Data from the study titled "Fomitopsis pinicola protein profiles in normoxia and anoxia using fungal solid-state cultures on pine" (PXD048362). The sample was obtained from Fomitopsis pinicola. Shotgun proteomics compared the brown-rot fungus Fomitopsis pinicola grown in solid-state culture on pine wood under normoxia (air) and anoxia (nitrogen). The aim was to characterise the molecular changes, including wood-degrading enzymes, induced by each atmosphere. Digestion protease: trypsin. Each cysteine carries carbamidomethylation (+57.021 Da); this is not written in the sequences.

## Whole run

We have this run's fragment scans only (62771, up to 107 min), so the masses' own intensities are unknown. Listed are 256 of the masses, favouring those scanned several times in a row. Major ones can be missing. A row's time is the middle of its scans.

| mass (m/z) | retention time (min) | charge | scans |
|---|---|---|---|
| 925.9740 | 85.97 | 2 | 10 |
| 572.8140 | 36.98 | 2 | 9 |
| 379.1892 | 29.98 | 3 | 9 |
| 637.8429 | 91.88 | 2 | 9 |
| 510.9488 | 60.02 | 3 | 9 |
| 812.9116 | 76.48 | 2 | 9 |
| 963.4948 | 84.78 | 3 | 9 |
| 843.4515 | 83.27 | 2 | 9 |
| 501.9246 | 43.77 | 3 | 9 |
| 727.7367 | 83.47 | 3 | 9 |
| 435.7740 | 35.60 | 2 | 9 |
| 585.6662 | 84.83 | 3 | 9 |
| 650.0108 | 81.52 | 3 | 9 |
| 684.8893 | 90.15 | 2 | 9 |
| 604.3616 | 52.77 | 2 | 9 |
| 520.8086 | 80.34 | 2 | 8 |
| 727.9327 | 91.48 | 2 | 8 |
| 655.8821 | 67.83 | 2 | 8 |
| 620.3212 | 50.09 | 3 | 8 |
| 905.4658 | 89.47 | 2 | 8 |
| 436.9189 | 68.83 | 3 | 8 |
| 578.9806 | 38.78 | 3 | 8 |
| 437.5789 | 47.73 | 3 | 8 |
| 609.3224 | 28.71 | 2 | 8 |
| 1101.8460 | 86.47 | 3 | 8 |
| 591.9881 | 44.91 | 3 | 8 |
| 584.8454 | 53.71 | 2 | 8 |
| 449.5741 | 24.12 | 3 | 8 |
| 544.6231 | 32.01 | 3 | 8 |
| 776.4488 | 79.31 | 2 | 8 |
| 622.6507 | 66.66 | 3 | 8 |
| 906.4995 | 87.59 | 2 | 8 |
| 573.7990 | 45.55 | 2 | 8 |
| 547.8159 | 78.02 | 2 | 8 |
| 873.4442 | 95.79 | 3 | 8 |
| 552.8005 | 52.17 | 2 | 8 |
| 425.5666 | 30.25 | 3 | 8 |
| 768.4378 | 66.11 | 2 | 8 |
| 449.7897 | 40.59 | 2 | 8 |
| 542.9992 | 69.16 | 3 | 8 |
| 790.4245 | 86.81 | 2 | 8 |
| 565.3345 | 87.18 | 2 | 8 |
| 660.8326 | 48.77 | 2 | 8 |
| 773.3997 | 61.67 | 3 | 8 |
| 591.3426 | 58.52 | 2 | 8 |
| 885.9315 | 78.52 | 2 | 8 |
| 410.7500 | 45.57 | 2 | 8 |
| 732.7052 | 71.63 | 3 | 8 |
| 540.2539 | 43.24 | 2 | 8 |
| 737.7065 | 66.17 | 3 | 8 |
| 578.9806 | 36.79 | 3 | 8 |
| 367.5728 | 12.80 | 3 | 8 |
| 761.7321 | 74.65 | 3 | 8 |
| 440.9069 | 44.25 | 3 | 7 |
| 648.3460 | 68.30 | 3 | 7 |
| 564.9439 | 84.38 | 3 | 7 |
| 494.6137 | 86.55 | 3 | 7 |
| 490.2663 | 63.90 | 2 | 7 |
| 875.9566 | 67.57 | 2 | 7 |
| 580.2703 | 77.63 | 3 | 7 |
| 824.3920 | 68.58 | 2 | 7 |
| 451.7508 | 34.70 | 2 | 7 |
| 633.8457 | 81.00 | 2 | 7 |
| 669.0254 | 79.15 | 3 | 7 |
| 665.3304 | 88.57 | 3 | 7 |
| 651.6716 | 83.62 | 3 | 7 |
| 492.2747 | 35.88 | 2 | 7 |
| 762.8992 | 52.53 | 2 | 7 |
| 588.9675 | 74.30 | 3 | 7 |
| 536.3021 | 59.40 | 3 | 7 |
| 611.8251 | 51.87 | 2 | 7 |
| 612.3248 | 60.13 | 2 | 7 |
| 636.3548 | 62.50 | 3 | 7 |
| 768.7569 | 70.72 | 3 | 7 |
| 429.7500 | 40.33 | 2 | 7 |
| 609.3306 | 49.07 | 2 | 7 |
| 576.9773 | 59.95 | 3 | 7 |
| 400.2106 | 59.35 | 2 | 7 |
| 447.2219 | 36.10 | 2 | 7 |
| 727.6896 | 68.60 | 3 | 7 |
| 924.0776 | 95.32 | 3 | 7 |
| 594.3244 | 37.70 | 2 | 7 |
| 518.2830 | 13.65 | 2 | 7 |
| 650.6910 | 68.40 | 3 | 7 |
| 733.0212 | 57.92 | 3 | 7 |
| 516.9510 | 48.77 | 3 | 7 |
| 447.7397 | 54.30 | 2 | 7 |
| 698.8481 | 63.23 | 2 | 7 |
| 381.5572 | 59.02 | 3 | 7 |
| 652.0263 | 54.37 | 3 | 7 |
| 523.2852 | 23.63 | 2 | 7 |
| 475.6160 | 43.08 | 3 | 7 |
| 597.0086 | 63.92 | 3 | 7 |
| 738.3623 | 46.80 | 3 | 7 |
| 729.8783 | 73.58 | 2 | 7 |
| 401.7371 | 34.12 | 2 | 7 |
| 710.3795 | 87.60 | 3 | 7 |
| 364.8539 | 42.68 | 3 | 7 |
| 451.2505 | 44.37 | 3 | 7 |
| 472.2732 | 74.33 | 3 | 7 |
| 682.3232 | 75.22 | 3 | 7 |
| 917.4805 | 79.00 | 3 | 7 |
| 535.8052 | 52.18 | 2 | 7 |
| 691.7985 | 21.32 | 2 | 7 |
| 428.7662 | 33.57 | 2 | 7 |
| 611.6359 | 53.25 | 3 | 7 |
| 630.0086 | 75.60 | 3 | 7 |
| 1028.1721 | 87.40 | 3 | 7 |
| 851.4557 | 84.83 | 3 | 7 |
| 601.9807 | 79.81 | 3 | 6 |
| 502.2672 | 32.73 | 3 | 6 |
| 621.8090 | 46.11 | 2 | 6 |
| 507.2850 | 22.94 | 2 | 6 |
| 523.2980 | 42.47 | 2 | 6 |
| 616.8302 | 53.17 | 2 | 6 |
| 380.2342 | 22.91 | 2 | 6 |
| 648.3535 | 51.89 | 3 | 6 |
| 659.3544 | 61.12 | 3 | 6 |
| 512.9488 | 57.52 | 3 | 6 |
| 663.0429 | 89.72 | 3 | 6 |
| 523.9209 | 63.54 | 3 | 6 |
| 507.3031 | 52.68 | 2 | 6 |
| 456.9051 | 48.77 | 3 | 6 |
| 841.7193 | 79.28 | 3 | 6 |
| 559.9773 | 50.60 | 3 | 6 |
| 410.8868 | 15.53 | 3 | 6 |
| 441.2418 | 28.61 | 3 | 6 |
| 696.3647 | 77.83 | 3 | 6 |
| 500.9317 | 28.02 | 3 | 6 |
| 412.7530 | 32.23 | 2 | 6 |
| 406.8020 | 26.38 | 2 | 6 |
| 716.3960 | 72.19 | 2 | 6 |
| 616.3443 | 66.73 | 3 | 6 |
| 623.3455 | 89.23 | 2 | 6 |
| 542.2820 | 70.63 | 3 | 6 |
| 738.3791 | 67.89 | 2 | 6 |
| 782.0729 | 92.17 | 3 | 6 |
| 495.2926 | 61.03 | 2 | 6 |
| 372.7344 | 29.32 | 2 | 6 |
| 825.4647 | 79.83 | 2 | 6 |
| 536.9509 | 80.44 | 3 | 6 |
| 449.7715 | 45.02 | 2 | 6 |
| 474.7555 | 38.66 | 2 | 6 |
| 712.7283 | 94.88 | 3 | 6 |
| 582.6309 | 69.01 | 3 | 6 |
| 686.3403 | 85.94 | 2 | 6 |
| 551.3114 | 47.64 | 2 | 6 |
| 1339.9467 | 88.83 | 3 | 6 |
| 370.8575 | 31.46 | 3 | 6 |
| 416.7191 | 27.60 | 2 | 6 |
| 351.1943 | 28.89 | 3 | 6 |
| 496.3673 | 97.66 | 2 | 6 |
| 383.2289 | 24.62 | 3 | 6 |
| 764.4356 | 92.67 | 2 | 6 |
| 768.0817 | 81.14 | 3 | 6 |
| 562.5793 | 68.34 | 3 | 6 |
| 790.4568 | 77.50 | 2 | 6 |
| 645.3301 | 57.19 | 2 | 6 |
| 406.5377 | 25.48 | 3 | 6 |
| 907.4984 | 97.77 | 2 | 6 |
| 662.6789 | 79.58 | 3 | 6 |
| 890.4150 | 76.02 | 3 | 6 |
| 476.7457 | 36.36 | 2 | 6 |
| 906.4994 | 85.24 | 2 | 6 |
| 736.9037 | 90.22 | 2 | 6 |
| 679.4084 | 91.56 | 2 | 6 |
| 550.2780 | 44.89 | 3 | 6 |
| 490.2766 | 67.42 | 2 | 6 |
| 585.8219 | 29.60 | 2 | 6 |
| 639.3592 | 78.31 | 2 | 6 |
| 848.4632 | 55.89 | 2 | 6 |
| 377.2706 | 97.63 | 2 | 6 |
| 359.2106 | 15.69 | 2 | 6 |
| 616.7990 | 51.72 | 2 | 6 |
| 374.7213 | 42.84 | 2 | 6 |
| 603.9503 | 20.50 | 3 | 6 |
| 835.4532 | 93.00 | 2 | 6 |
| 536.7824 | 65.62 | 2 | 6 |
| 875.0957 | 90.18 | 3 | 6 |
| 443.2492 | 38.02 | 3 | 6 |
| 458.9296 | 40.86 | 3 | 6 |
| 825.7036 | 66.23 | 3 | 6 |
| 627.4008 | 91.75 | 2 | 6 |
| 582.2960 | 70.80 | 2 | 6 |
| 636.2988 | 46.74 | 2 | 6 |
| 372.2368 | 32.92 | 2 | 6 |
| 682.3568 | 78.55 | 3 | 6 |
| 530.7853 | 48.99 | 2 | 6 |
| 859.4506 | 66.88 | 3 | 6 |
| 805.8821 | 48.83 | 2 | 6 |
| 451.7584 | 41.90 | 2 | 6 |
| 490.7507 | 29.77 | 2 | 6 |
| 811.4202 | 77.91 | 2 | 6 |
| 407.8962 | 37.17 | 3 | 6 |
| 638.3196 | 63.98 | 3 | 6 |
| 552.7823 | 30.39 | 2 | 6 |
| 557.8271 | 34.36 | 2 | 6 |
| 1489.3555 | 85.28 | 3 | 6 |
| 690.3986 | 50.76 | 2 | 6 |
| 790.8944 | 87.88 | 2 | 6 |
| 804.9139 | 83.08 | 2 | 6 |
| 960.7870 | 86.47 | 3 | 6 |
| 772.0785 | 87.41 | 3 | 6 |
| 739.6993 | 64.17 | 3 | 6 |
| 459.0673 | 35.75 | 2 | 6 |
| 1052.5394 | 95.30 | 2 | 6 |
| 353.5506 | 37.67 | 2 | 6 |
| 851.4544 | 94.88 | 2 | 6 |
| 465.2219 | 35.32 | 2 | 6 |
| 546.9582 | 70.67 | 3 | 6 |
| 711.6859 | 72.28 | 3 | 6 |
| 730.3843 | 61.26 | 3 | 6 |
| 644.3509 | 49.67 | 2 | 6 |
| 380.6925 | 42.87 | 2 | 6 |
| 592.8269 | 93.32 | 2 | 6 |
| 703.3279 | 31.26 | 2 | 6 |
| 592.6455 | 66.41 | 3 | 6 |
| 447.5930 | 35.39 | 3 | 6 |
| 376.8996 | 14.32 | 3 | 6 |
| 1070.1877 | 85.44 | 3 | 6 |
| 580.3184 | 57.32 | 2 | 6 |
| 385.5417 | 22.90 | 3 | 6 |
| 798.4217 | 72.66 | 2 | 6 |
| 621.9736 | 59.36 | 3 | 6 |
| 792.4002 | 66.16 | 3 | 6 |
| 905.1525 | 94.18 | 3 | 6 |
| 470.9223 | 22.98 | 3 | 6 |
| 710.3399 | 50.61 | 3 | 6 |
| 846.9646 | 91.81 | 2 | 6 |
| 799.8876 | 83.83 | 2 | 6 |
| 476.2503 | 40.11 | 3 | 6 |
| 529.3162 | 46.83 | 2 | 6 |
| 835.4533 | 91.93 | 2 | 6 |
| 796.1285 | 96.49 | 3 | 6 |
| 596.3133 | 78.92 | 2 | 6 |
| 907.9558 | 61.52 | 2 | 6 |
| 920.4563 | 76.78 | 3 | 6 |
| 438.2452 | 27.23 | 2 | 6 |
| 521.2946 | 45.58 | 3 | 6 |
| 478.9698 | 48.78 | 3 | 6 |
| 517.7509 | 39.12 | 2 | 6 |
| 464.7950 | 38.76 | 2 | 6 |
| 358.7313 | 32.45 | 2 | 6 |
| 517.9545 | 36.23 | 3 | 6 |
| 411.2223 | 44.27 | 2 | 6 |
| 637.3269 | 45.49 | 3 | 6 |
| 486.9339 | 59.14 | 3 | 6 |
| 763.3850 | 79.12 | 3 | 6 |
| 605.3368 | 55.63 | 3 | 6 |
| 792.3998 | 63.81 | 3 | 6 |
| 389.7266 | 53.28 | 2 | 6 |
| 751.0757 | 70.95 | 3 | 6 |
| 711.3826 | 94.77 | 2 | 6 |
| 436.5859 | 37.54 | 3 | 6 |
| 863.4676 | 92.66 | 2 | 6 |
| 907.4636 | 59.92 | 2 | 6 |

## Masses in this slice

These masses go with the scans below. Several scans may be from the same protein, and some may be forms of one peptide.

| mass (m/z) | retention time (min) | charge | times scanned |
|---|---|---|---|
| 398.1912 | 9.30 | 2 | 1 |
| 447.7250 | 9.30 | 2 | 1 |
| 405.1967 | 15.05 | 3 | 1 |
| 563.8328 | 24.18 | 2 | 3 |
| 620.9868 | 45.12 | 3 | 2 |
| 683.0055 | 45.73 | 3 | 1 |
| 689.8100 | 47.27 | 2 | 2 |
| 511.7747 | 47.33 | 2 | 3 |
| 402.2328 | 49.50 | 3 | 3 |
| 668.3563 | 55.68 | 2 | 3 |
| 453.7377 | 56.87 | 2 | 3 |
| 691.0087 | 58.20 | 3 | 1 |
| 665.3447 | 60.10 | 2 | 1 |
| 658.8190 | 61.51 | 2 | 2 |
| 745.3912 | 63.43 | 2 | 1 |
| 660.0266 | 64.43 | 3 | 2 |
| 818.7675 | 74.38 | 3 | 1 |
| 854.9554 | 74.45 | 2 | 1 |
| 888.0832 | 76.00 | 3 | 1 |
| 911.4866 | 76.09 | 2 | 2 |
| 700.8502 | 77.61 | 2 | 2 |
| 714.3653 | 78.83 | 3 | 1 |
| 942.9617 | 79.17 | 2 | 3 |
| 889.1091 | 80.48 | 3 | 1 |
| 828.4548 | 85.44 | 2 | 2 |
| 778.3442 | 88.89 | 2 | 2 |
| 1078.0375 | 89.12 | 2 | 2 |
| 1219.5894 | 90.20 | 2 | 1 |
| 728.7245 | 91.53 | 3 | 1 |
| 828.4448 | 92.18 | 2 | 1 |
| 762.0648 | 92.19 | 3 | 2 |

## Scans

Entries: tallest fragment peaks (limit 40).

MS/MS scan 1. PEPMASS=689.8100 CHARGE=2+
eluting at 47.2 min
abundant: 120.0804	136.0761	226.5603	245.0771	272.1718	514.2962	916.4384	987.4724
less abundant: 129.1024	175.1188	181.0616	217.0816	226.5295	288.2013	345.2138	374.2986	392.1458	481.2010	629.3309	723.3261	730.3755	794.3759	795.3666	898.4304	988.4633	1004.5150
Peptide: DEFAGETDPELR (high)
Protein: Piwi domain-containing protein (FOMPIDRAFT_1026619, S8DHV9, Fomitopsis schrenkii)
Fragment annotation: 175.1188 = y1, 288.2013 = y2, 514.2962 = y4, 629.3309 = y5, 730.3755 = y6, 916.4384 = y8, 987.4724 = y9, 245.0771 = b2, 392.1458 = b3, 898.4304 = y8-H2O, 217.0816 = a2, 120.0804 = Imm-F

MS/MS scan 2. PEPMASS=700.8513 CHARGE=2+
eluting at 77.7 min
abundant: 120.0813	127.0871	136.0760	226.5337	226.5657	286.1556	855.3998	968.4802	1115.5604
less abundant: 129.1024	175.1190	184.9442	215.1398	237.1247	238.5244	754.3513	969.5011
Peptide: VWFITGSSSGFGR (fairly high)
Protein: NAD-binding protein (FOMPIDRAFT_127491, S8EYK9, Fomitopsis schrenkii)
Fragment annotation: 175.1190 = y1, 754.3513 = y8, 855.3998 = y9, 968.4802 = y10, 1115.5604 = y11, 286.1556 = b2, 120.0813 = Imm-F

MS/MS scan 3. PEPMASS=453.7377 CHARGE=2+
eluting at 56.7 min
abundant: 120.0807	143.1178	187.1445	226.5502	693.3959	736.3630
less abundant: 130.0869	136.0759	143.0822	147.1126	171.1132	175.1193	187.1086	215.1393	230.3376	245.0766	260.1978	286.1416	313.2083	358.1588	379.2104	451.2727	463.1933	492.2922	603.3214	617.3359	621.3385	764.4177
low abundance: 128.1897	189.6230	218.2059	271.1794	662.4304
Peptide: GLDELGFR (high)
Protein: Piwi domain-containing protein (FOMPIDRAFT_1026619, S8DHV9, Fomitopsis schrenkii)
Fragment annotation: 175.1193 = y1, 379.2104 = y3, 492.2922 = y4, 621.3385 = y5, 736.3630 = y6, 171.1132 = b2, 286.1416 = b3, 603.3214 = y5-H2O, 143.1178 = a2, 245.0766 = DE internal, 358.1588 = LDE internal, 120.0807 = Imm-F

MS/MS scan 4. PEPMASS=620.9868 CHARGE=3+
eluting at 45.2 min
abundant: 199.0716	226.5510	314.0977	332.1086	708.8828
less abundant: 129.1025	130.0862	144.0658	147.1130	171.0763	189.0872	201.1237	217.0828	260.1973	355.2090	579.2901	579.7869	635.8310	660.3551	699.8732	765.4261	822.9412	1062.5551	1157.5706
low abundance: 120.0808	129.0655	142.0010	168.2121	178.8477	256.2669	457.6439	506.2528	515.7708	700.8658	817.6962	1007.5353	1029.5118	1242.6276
Peptide: DTDLPTRPGFGTGGTQIK (fairly high)
Protein: Piwi domain-containing protein (FOMPIDRAFT_1026619, S8DHV9, Fomitopsis schrenkii)
Fragment annotation: 147.1130 = y1, 260.1973 = y2, 1062.5551 = y11, 660.3551 = y13^2, 708.8828 = y14^2, 765.4261 = y15^2, 822.9412 = y16^2, 217.0828 = b2, 332.1086 = b3, 1157.5706 = b11, 579.2901 = b11^2, 129.1025 = y1-H2O, 130.0862 = y1-NH3, 699.8732 = y14-H2O^2, 199.0716 = b2-H2O, 314.0977 = b3-H2O, 189.0872 = a2, 355.2090 = PTR internal, 120.0808 = Imm-F, 579.7869 = b11^2 isotope

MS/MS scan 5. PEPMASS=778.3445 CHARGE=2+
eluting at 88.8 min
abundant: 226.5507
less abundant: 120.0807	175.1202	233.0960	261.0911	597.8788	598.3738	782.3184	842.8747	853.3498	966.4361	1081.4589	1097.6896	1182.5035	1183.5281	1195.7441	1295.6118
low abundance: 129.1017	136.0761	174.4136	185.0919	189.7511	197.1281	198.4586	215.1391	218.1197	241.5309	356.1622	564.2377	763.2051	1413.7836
Peptide: EMITDLASMMEER (high)
Protein: Piwi domain-containing protein (FOMPIDRAFT_1026619, S8DHV9, Fomitopsis schrenkii)
Fragment annotation: 175.1202 = y1, 564.2377 = y4, 782.3184 = y6, 853.3498 = y7, 966.4361 = y8, 1081.4589 = y9, 1182.5035 = y10, 1295.6118 = y11, 261.0911 = b2, 356.1622 = b3-H2O, 233.0960 = a2

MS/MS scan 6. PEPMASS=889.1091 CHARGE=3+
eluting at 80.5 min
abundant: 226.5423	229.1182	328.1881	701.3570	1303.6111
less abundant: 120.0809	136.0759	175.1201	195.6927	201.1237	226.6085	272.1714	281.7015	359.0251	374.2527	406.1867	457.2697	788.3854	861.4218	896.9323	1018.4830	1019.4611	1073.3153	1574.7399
Peptide: IDVVFNNAAFGTLGEVESTPDDKAR (fairly high)
Protein: NAD-binding protein (FOMPIDRAFT_127491, S8EYK9, Fomitopsis schrenkii)
Fragment annotation: 175.1201 = y1, 374.2527 = y3, 701.3570 = y6, 1018.4830 = y9, 1303.6111 = y12, 1574.7399 = y15, 861.4218 = y16^2, 896.9323 = y17^2, 229.1182 = b2, 328.1881 = b3, 201.1237 = a2, 120.0809 = Imm-F

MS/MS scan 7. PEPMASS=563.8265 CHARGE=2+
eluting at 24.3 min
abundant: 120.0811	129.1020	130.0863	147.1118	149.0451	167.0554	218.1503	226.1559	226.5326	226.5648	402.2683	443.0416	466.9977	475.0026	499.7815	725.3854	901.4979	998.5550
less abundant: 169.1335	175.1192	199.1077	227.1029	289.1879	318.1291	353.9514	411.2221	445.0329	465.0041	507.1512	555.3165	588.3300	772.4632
Peptide: KPEAIADLAAK (high)
Protein: NAD-binding protein (FOMPIDRAFT_127491, S8EYK9, Fomitopsis schrenkii)
Fragment annotation: 147.1118 = y1, 218.1503 = y2, 289.1879 = y3, 402.2683 = y4, 772.4632 = y8, 901.4979 = y9, 998.5550 = y10, 499.7815 = y10^2, 226.1559 = b2, 725.3854 = b7, 129.1020 = y1-H2O, 130.0863 = y1-NH3, 411.2221 = b8-NH3^2, 555.3165 = precursor-NH3^2, 199.1077 = PE-CO internal, 227.1029 = PE internal

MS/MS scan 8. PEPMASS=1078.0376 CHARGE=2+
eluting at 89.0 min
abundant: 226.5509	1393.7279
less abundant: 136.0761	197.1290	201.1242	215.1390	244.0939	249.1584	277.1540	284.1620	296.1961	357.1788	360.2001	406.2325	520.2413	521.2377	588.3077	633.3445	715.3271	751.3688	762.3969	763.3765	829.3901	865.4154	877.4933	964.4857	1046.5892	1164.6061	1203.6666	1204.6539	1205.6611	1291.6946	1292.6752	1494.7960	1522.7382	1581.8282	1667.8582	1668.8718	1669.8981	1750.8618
Peptide: YIQDIETQSLVNYLDGQR (high)
Protein: Piwi domain-containing protein (FOMPIDRAFT_1026619, S8DHV9, Fomitopsis schrenkii)
Fragment annotation: 360.2001 = y3, 588.3077 = y5, 751.3688 = y6, 865.4154 = y7, 964.4857 = y8, 1164.6061 = y10, 1292.6752 = y11, 1393.7279 = y12, 1522.7382 = y13, 1750.8618 = y15, 277.1540 = b2, 520.2413 = b4, 249.1584 = a2, 357.1788 = IQD internal, 136.0761 = Imm-Y

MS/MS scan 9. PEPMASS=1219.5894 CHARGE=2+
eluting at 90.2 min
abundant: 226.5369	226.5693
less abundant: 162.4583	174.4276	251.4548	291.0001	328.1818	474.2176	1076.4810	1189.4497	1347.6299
Compared with scan 6, this peptide measures about 227.14 Da lighter. Recurring here: scan 6's b3. Shifted by that mass: that scan's y6 to 474.2176 (y4 here), y12 to 1076.4810 (y10 here).
Peptide: IDVVFNNAAFGTLGEVESTPDDK (low)
Protein: NAD-binding protein (FOMPIDRAFT_127491, S8EYK9, Fomitopsis schrenkii), if the peptide is right
Fragment annotation: 474.2176 = y4, 1076.4810 = y10, 1347.6299 = y13, 328.1818 = b3

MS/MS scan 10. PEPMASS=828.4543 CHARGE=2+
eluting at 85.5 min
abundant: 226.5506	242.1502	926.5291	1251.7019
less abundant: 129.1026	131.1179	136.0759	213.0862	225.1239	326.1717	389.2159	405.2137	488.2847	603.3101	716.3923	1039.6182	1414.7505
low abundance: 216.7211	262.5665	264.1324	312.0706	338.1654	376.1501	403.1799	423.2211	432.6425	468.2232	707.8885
Peptide: LQYPDLPLIDVGGQK (high)
Protein: Piwi domain-containing protein (FOMPIDRAFT_1026619, S8DHV9, Fomitopsis schrenkii)
Fragment annotation: 389.2159 = y4, 488.2847 = y5, 603.3101 = y6, 716.3923 = y7, 926.5291 = y9, 1039.6182 = y10, 1251.7019 = y12, 1414.7505 = y13, 707.8885 = y13^2, 242.1502 = b2, 405.2137 = b3, 129.1026 = y1-H2O, 225.1239 = b2-NH3, 213.0862 = PD internal, 326.1717 = PDL internal, 376.1501 = YPD internal, 423.2211 = PDLP internal, 136.0759 = Imm-Y

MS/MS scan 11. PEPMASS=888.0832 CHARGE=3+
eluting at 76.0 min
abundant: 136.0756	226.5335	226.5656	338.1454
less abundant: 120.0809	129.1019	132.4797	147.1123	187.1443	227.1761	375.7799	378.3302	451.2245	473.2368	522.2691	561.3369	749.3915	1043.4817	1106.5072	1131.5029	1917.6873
Peptide: (ac)-ASHLANIFGTEQDRVNCSFYYK (fairly high)
Protein: RNA-binding domain-containing protein (DAEQUDRAFT_686321, A0A165SJ78, Daedalea quercina)
Fragment annotation: 147.1123 = y1, 473.2368 = y3, 1106.5072 = y18^2, 338.1454 = b3, 451.2245 = b4, 522.2691 = b5, 749.3915 = b7, 129.1019 = y1-H2O, 120.0809 = Imm-F, 136.0756 = Imm-Y

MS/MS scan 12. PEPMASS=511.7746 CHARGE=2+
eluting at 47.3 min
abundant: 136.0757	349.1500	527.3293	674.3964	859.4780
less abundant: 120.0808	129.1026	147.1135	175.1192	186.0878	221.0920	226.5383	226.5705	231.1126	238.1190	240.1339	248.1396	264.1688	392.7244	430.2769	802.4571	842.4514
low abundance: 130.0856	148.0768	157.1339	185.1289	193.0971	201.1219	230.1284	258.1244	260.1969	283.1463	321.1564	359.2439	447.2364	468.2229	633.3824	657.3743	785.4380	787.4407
Peptide: YGQFPAALR (high)
Protein: Piwi domain-containing protein (FOMPIDRAFT_1026619, S8DHV9, Fomitopsis schrenkii)
Fragment annotation: 175.1192 = y1, 359.2439 = y3, 430.2769 = y4, 527.3293 = y5, 264.1688 = y5^2, 674.3964 = y6, 802.4571 = y7, 859.4780 = y8, 221.0920 = b2, 349.1500 = b3, 657.3743 = y6-NH3, 842.4514 = y8-NH3, 193.0971 = a2, 321.1564 = a3, 157.1339 = AL-CO internal, 185.1289 = AL internal, 186.0878 = GQ internal, 240.1339 = PAA internal, 120.0808 = Imm-F, 136.0757 = Imm-Y

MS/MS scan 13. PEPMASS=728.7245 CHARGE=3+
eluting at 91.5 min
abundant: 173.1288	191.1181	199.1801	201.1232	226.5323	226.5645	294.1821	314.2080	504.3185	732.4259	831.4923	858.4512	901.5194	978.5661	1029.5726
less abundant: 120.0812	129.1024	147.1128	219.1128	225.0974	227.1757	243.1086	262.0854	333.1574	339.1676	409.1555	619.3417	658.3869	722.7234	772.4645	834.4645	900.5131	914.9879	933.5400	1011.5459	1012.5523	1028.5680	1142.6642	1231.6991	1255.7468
Peptide: QNLLPAELCTILDRQPFR (low)
Protein: Piwi domain-containing protein (FOMPIDRAFT_1026619, S8DHV9, Fomitopsis schrenkii), if the peptide is right
Fragment annotation: 858.4512 = y14^2, 914.9879 = y15^2, 1028.5680 = y17^2, 243.1086 = b2, 225.0974 = b2-H2O, 339.1676 = b3-NH3, 722.7234 = precursor-H2O^3, 120.0812 = Imm-F
Probable second peptide in the scan: AFNM(ox)FVLDPIFK [z=2] - 147.1128 = y1, 219.1128 = b2, 294.1821 = y2, 333.1574 = b3, 504.3185 = y4, 619.3417 = y5, 732.4259 = y6, 831.4923 = y7, 978.5661 = y8

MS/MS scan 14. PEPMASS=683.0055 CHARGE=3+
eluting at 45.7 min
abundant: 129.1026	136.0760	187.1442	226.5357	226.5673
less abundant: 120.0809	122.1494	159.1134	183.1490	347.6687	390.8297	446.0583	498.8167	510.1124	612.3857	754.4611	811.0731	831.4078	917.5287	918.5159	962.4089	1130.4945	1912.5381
Peptide: SGM(ox)NVGRDEPAYAAVQLPR (low)
Protein: Piwi domain-containing protein (FOMPIDRAFT_1026619, S8DHV9, Fomitopsis schrenkii), if the peptide is right
Fragment annotation: 612.3857 = y5, 754.4611 = y7, 917.5287 = y8, 962.4089 = b9, 1130.4945 = b11, 136.0760 = Imm-Y

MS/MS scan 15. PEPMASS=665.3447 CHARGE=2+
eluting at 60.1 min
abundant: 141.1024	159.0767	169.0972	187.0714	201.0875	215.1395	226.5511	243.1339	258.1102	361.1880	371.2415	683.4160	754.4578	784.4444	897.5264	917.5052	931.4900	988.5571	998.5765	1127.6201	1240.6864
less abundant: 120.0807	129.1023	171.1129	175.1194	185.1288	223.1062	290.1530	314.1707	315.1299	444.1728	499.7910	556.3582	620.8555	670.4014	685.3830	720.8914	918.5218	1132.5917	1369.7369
Peptide: DEPAYAAVQLPR (fairly high)
Protein: Piwi domain-containing protein (FOMPIDRAFT_1026619, S8DHV9, Fomitopsis schrenkii)
Fragment annotation: 175.1194 = y1, 683.4160 = y6, 754.4578 = y7, 917.5052 = y8, 988.5571 = y9

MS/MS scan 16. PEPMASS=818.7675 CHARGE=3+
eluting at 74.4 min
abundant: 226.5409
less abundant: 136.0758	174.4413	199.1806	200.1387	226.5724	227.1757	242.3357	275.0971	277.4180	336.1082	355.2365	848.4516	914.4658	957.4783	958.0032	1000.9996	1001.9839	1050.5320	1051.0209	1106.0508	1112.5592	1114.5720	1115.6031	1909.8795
Peptide: LIQVSSMAGYRPPPALAYYAASK (fairly high)
Protein: NAD-binding protein (FOMPIDRAFT_127491, S8EYK9, Fomitopsis schrenkii)
Fragment annotation: 848.4516 = y16^2, 957.4783 = y18^2, 1000.9996 = y19^2, 1114.5720 = y21^2, 227.1757 = b2, 355.2365 = b3, 1050.5320 = b10, 1106.0508 = y21-NH3^2, 199.1806 = a2, 136.0758 = Imm-Y

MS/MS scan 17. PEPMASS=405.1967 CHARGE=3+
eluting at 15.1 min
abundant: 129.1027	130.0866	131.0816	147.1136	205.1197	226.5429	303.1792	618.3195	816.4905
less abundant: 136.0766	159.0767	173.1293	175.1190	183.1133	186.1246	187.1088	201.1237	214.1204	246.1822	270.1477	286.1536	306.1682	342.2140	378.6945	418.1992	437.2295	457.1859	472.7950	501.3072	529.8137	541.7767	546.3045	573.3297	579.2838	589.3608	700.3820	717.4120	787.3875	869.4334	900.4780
Peptide: MGGVNHSLDQR (high)
Protein: Piwi domain-containing protein (FOMPIDRAFT_1026619, S8DHV9, Fomitopsis schrenkii)
Fragment annotation: 175.1190 = y1, 303.1792 = y2, 418.1992 = y3, 618.3195 = y5, 869.4334 = y7, 541.7767 = y10^2, 286.1536 = y2-NH3, 214.1204 = GGV internal

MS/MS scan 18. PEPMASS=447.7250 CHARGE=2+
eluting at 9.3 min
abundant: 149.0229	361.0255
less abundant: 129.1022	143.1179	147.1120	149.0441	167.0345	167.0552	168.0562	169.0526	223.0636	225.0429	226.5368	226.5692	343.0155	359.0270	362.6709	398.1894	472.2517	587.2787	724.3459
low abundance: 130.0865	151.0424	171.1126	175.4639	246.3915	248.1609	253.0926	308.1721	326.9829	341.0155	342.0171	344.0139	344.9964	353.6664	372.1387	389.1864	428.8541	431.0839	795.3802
Peptide: VAHDHSTK (high)
Protein: Piwi domain-containing protein (FOMPIDRAFT_1026619, S8DHV9, Fomitopsis schrenkii)
Fragment annotation: 147.1120 = y1, 248.1609 = y2, 472.2517 = y4, 587.2787 = y5, 724.3459 = y6, 362.6709 = y6^2, 795.3802 = y7, 398.1894 = y7^2, 171.1126 = b2, 308.1721 = b3, 129.1022 = y1-H2O, 130.0865 = y1-NH3, 353.6664 = y6-H2O^2, 389.1864 = y7-H2O^2, 143.1179 = a2

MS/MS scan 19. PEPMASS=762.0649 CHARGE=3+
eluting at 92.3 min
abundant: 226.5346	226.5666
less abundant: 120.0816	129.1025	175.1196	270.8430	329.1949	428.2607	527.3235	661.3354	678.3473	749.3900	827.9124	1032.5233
Peptide: QGPNPLAAFGVSIGTEM(ox)AVVPGR (fairly high)
Protein: Piwi domain-containing protein (FOMPIDRAFT_1026619, S8DHV9, Fomitopsis schrenkii)
Fragment annotation: 175.1196 = y1, 329.1949 = y3, 428.2607 = y4, 527.3235 = y5, 1032.5233 = y10, 678.3473 = b7, 749.3900 = b8, 661.3354 = b7-NH3, 120.0816 = Imm-F

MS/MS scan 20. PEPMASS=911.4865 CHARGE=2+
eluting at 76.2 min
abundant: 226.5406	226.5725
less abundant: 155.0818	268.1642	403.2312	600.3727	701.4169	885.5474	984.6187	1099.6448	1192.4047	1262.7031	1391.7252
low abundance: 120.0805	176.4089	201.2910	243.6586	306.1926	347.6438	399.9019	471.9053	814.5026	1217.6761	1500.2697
Peptide: GPLYEYDVAITPATAIK (high)
Protein: Piwi domain-containing protein (FOMPIDRAFT_1026619, S8DHV9, Fomitopsis schrenkii)
Fragment annotation: 600.3727 = y6, 701.4169 = y7, 814.5026 = y8, 885.5474 = y9, 984.6187 = y10, 1099.6448 = y11, 1262.7031 = y12, 1391.7252 = y13, 155.0818 = b2, 268.1642 = b3

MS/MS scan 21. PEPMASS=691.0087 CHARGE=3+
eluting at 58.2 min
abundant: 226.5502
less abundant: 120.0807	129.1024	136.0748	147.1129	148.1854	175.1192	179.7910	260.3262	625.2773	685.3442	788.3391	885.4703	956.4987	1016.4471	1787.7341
Peptide: HLCDVYLDVATVCVHAAK (fairly high)
Protein: Piwi domain-containing protein (FOMPIDRAFT_1026619, S8DHV9, Fomitopsis schrenkii)
Fragment annotation: 147.1129 = y1, 685.3442 = y6, 956.4987 = y9, 625.2773 = b5, 788.3391 = b6, 1016.4471 = b8, 129.1024 = y1-H2O, 136.0748 = Imm-Y

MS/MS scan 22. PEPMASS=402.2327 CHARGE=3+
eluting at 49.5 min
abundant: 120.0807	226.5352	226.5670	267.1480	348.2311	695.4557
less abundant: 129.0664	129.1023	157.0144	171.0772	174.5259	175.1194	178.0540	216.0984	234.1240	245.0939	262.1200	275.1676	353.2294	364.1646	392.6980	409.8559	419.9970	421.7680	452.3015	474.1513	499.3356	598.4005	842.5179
Peptide: TNFFPVRVPK (high)
Protein: Piwi domain-containing protein (FOMPIDRAFT_1026619, S8DHV9, Fomitopsis schrenkii)
Fragment annotation: 499.3356 = y4, 598.4005 = y5, 695.4557 = y6, 348.2311 = y6^2, 842.5179 = y7, 421.7680 = y7^2, 216.0984 = b2, 129.1023 = y1-H2O, 234.1240 = NF-CO internal, 262.1200 = NF internal, 353.2294 = PVR internal, 120.0807 = Imm-F

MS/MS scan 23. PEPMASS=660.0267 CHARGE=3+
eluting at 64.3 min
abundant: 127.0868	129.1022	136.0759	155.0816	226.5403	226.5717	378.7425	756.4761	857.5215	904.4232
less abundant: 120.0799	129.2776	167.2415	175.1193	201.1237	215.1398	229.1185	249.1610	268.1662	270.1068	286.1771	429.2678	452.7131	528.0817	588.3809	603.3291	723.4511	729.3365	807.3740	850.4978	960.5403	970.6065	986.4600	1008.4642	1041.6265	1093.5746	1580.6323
Relative to scan 20, the neutral mass is about 156.10 Da heavier. Recurring here: that scan's b2 and b3. Shifted by that mass: scan 20's y6 to 756.4761 (y7 here), y7 to 857.5215 (y8 here), y8 to 970.6065 (y9 here), y9 to 1041.6265 (y10 here).
Peptide: GPLYEYDVAITPATAIKR (fairly high)
Protein: Piwi domain-containing protein (FOMPIDRAFT_1026619, S8DHV9, Fomitopsis schrenkii)
Fragment annotation: 175.1193 = y1, 588.3809 = y5, 756.4761 = y7, 378.7425 = y7^2, 857.5215 = y8, 429.2678 = y8^2, 970.6065 = y9, 1041.6265 = y10, 155.0816 = b2, 268.1662 = b3, 1008.4642 = b9, 286.1771 = y5-NH3^2, 127.0868 = a2, 215.1398 = IT internal, 136.0759 = Imm-Y

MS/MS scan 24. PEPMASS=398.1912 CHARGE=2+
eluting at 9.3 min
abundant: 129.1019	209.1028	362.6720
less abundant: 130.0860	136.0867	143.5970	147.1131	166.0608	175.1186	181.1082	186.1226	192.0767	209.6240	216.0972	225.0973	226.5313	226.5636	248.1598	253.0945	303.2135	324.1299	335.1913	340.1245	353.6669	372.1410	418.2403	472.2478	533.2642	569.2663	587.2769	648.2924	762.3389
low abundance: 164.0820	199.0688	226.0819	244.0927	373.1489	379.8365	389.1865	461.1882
Compared with scan 18, the neutral mass is about 99.07 Da lighter. Recurring here: that scan's y1, y2, y4, y5 and y6^2. Shifted by that mass: scan 18's b3 to 209.1028 (b2 here).
Peptide: AHDHSTK (high)
Protein: Piwi domain-containing protein (FOMPIDRAFT_1026619, S8DHV9, Fomitopsis schrenkii)
Fragment annotation: 147.1131 = y1, 248.1598 = y2, 335.1913 = y3, 472.2478 = y4, 587.2769 = y5, 362.6720 = y6^2, 209.1028 = b2, 324.1299 = b3, 461.1882 = b4, 129.1019 = y1-H2O, 130.0860 = y1-NH3, 569.2663 = y5-H2O, 353.6669 = y6-H2O^2, 181.1082 = a2, 389.1865 = precursor-H2O^2, 340.1245 = DHS internal

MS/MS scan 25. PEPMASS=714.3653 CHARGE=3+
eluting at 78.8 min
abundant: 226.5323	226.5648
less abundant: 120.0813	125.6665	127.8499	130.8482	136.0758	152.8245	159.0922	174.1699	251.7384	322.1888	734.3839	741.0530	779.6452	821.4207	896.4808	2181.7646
Peptide: WYAGRPLYAELSPVTDFR (low)
Protein: RNA-binding domain-containing protein (DAEQUDRAFT_686321, A0A165SJ78, Daedalea quercina), if the peptide is right
Fragment annotation: 322.1888 = y2, 734.3839 = y6, 821.4207 = y7, 896.4808 = y16^2, 120.0813 = Imm-F, 136.0758 = Imm-Y, 159.0922 = Imm-W

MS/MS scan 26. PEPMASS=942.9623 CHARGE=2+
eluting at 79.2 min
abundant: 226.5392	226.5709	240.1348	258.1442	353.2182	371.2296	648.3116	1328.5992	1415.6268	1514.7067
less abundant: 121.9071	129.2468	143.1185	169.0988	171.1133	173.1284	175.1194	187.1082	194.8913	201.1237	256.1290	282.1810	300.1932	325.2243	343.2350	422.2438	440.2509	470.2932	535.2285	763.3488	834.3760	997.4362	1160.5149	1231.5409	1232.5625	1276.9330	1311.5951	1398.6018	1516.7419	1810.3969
Peptide: AVSLVSPAYYADLACER (high)
Protein: Piwi domain-containing protein (FOMPIDRAFT_1026619, S8DHV9, Fomitopsis schrenkii)
Fragment annotation: 175.1194 = y1, 535.2285 = y4, 648.3116 = y5, 763.3488 = y6, 834.3760 = y7, 997.4362 = y8, 1160.5149 = y9, 1231.5409 = y10, 1328.5992 = y11, 1415.6268 = y12, 1514.7067 = y13, 171.1133 = b2, 258.1442 = b3, 371.2296 = b4, 470.2932 = b5, 1398.6018 = y12-NH3, 240.1348 = b3-H2O, 353.2182 = b4-H2O, 143.1185 = a2, 343.2350 = a4, 169.0988 = PA internal, 173.1284 = SL-CO internal, 187.1082 = VS internal, 201.1237 = SL internal, 256.1290 = SPA internal, 282.1810 = VSL-H2O internal, 300.1932 = VSL internal

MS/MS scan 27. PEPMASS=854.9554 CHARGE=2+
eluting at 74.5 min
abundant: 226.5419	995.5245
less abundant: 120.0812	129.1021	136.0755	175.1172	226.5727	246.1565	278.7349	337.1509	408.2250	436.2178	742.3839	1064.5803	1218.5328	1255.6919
Peptide: EPAGVFLPGVPANVDAR (fairly high)
Protein: Piwi domain-containing protein (FOMPIDRAFT_1026619, S8DHV9, Fomitopsis schrenkii)
Fragment annotation: 175.1172 = y1, 246.1565 = y2, 742.3839 = y7, 995.5245 = y10, 1255.6919 = y12, 1064.5803 = b11, 337.1509 = b4-H2O, 436.2178 = b5-H2O, 120.0812 = Imm-F

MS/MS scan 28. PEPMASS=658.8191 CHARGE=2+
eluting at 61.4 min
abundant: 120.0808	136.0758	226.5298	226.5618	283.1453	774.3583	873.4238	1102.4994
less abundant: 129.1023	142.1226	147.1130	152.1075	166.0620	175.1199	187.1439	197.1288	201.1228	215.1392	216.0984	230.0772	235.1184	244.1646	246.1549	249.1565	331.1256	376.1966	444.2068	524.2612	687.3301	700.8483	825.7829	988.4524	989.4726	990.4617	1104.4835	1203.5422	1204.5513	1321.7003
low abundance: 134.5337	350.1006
Peptide: LTNDVSYMFAR (high)
Protein: Piwi domain-containing protein (FOMPIDRAFT_1026619, S8DHV9, Fomitopsis schrenkii)
Fragment annotation: 175.1199 = y1, 246.1549 = y2, 524.2612 = y4, 687.3301 = y5, 774.3583 = y6, 873.4238 = y7, 988.4524 = y8, 1102.4994 = y9, 1203.5422 = y10, 215.1392 = b2, 444.2068 = b4, 376.1966 = y3-NH3, 197.1288 = b2-H2O, 187.1439 = a2, 216.0984 = TN internal, 230.0772 = ND internal, 331.1256 = TND internal, 120.0808 = Imm-F, 136.0758 = Imm-Y

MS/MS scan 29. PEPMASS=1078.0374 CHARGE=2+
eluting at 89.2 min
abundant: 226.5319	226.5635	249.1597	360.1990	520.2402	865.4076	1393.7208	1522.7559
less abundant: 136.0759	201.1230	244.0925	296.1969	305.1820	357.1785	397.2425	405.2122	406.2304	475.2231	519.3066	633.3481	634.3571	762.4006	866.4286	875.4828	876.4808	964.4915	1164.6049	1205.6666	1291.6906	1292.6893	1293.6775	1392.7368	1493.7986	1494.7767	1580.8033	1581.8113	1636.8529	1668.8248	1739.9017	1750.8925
The same precursor as scan 8 and at about the same time. Recurring here: scan 8's b4, y3, y7, y8, y10, y12, y13 and y15.
Peptide: YIQDIETQSLVNYLDGQR (high)
Protein: Piwi domain-containing protein (FOMPIDRAFT_1026619, S8DHV9, Fomitopsis schrenkii)
Fragment annotation: 360.1990 = y3, 475.2231 = y4, 865.4076 = y7, 964.4915 = y8, 1164.6049 = y10, 1393.7208 = y12, 1522.7559 = y13, 1750.8925 = y15, 405.2122 = b3, 520.2402 = b4, 249.1597 = a2, 357.1785 = IQD internal, 136.0759 = Imm-Y
Probable second peptide in the scan: LTVTASSTTSGTAVIENLTTGK [z=2] - 305.1820 = y3, 406.2304 = y4, 762.4006 = y7, 875.4828 = y8

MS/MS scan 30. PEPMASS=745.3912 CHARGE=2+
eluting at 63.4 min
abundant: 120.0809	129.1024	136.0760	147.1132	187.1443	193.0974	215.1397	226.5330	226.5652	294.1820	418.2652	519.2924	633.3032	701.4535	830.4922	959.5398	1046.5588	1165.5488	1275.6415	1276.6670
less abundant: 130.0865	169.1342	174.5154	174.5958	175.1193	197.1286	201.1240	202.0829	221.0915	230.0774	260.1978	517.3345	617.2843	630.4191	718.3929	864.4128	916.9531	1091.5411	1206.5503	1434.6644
Peptide: LTDNSEEALVASLK (high)
Protein: Piwi domain-containing protein (FOMPIDRAFT_1026619, S8DHV9, Fomitopsis schrenkii)
Fragment annotation: 147.1132 = y1, 260.1978 = y2, 418.2652 = y4, 517.3345 = y5, 630.4191 = y6, 701.4535 = y7, 830.4922 = y8, 959.5398 = y9, 1046.5588 = y10, 1275.6415 = y12, 215.1397 = b2, 129.1024 = y1-H2O, 130.0865 = y1-NH3, 197.1286 = b2-H2O, 187.1443 = a2

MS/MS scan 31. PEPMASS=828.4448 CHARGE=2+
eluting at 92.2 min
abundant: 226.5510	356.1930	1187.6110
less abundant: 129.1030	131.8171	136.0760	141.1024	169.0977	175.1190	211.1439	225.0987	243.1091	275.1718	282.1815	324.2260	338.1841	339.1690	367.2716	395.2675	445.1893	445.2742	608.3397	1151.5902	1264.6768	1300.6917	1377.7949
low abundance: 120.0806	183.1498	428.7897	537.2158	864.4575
Peptide: QNLLPAELCTILDR (fairly high)
Protein: Piwi domain-containing protein (FOMPIDRAFT_1026619, S8DHV9, Fomitopsis schrenkii)
Fragment annotation: 175.1190 = y1, 1187.6110 = y10, 1300.6917 = y11, 243.1091 = b2, 356.1930 = b3, 225.0987 = b2-H2O, 338.1841 = b3-H2O, 339.1690 = b3-NH3, 282.1815 = LPA internal, 324.2260 = LLP internal, 395.2675 = LLPA internal

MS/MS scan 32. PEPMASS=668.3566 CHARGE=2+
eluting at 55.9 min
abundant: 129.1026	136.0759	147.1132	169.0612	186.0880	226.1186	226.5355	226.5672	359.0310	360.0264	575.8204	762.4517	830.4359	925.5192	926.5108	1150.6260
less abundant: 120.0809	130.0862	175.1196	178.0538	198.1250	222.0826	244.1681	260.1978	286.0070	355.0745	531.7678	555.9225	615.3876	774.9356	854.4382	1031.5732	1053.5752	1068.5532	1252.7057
Peptide: GQPQYFANVALK (high)
Protein: Piwi domain-containing protein (FOMPIDRAFT_1026619, S8DHV9, Fomitopsis schrenkii)
Fragment annotation: 147.1132 = y1, 260.1978 = y2, 615.3876 = y6, 762.4517 = y7, 925.5192 = y8, 1053.5752 = y9, 1150.6260 = y10, 575.8204 = y10^2, 186.0880 = b2, 129.1026 = y1-H2O, 130.0862 = y1-NH3, 169.0612 = b2-NH3, 120.0809 = Imm-F, 136.0759 = Imm-Y

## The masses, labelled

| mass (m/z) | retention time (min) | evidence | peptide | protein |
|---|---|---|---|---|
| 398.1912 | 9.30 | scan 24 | AHDHSTK | Piwi domain-containing protein (S8DHV9) |
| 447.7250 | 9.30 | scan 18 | VAHDHSTK | Piwi domain-containing protein (S8DHV9) |
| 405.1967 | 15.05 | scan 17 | MGGVNHSLDQR | Piwi domain-containing protein (S8DHV9) |
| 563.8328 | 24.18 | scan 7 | KPEAIADLAAK | NAD-binding protein (S8EYK9) |
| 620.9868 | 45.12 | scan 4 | DTDLPTRPGFGTGGTQIK | Piwi domain-containing protein (S8DHV9) |
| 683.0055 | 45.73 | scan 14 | SGM(ox)NVGRDEPAYAAVQLPR (uncertain) | Piwi domain-containing protein (S8DHV9), if the peptide is right |
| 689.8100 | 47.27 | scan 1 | DEFAGETDPELR | Piwi domain-containing protein (S8DHV9) |
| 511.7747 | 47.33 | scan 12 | YGQFPAALR | Piwi domain-containing protein (S8DHV9) |
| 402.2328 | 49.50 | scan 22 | TNFFPVRVPK | Piwi domain-containing protein (S8DHV9) |
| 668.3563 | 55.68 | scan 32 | GQPQYFANVALK | Piwi domain-containing protein (S8DHV9) |
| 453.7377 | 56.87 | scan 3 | GLDELGFR | Piwi domain-containing protein (S8DHV9) |
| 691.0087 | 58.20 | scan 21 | HLCDVYLDVATVCVHAAK | Piwi domain-containing protein (S8DHV9) |
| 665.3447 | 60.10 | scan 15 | DEPAYAAVQLPR | Piwi domain-containing protein (S8DHV9) |
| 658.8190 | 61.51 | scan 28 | LTNDVSYMFAR | Piwi domain-containing protein (S8DHV9) |
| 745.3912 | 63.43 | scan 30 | LTDNSEEALVASLK | Piwi domain-containing protein (S8DHV9) |
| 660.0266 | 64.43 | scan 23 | GPLYEYDVAITPATAIKR | Piwi domain-containing protein (S8DHV9) |
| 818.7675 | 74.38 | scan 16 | LIQVSSMAGYRPPPALAYYAASK | NAD-binding protein (S8EYK9) |
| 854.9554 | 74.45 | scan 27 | EPAGVFLPGVPANVDAR | Piwi domain-containing protein (S8DHV9) |
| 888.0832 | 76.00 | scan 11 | (ac)-ASHLANIFGTEQDRVNCSFYYK | RNA-binding domain-containing protein (A0A165SJ78) |
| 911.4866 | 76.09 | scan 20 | GPLYEYDVAITPATAIK | Piwi domain-containing protein (S8DHV9) |
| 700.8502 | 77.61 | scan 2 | VWFITGSSSGFGR | NAD-binding protein (S8EYK9) |
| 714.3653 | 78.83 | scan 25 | WYAGRPLYAELSPVTDFR (uncertain) | RNA-binding domain-containing protein (A0A165SJ78), if the peptide is right |
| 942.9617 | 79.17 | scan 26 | AVSLVSPAYYADLACER | Piwi domain-containing protein (S8DHV9) |
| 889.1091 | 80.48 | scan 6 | IDVVFNNAAFGTLGEVESTPDDKAR | NAD-binding protein (S8EYK9) |
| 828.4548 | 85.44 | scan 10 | LQYPDLPLIDVGGQK | Piwi domain-containing protein (S8DHV9) |
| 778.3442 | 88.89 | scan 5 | EMITDLASMMEER | Piwi domain-containing protein (S8DHV9) |
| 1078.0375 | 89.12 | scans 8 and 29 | YIQDIETQSLVNYLDGQR | Piwi domain-containing protein (S8DHV9) |
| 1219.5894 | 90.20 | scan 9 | IDVVFNNAAFGTLGEVESTPDDK (uncertain) | NAD-binding protein (S8EYK9), if the peptide is right |
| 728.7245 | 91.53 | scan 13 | QNLLPAELCTILDRQPFR (uncertain) | Piwi domain-containing protein (S8DHV9), if the peptide is right |
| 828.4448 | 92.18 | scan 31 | QNLLPAELCTILDR | Piwi domain-containing protein (S8DHV9) |
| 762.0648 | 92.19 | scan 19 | QGPNPLAAFGVSIGTEM(ox)AVVPGR | Piwi domain-containing protein (S8DHV9) |

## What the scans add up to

- Scans 1, 3, 4, 5, 8, 10, 12, 15, 17, 18, 19, 20, 21, 22, 23, 24, 26, 27, 28, 29, 30, 31 and 32: 22 peptides of Piwi domain-containing protein (FOMPIDRAFT_1026619, S8DHV9, Fomitopsis schrenkii). These scans cover residues 95-125, 131-148, 151-178, 202-209, 247-264, 422-450, 484-514, 564-575, 595-606, 652-669, 675-686, 691-701, 743-751, 758-770, 905-915 and 919-935 of its 986 residues. Scans 13 and 14 may belong here too.
- Scans 2, 6, 7 and 16: 4 peptides of NAD-binding protein (FOMPIDRAFT_127491, S8EYK9, Fomitopsis schrenkii). These scans cover residues 6-18, 37-47, 80-104 and 136-158 of its 297 residues. Scan 9 may belong here too.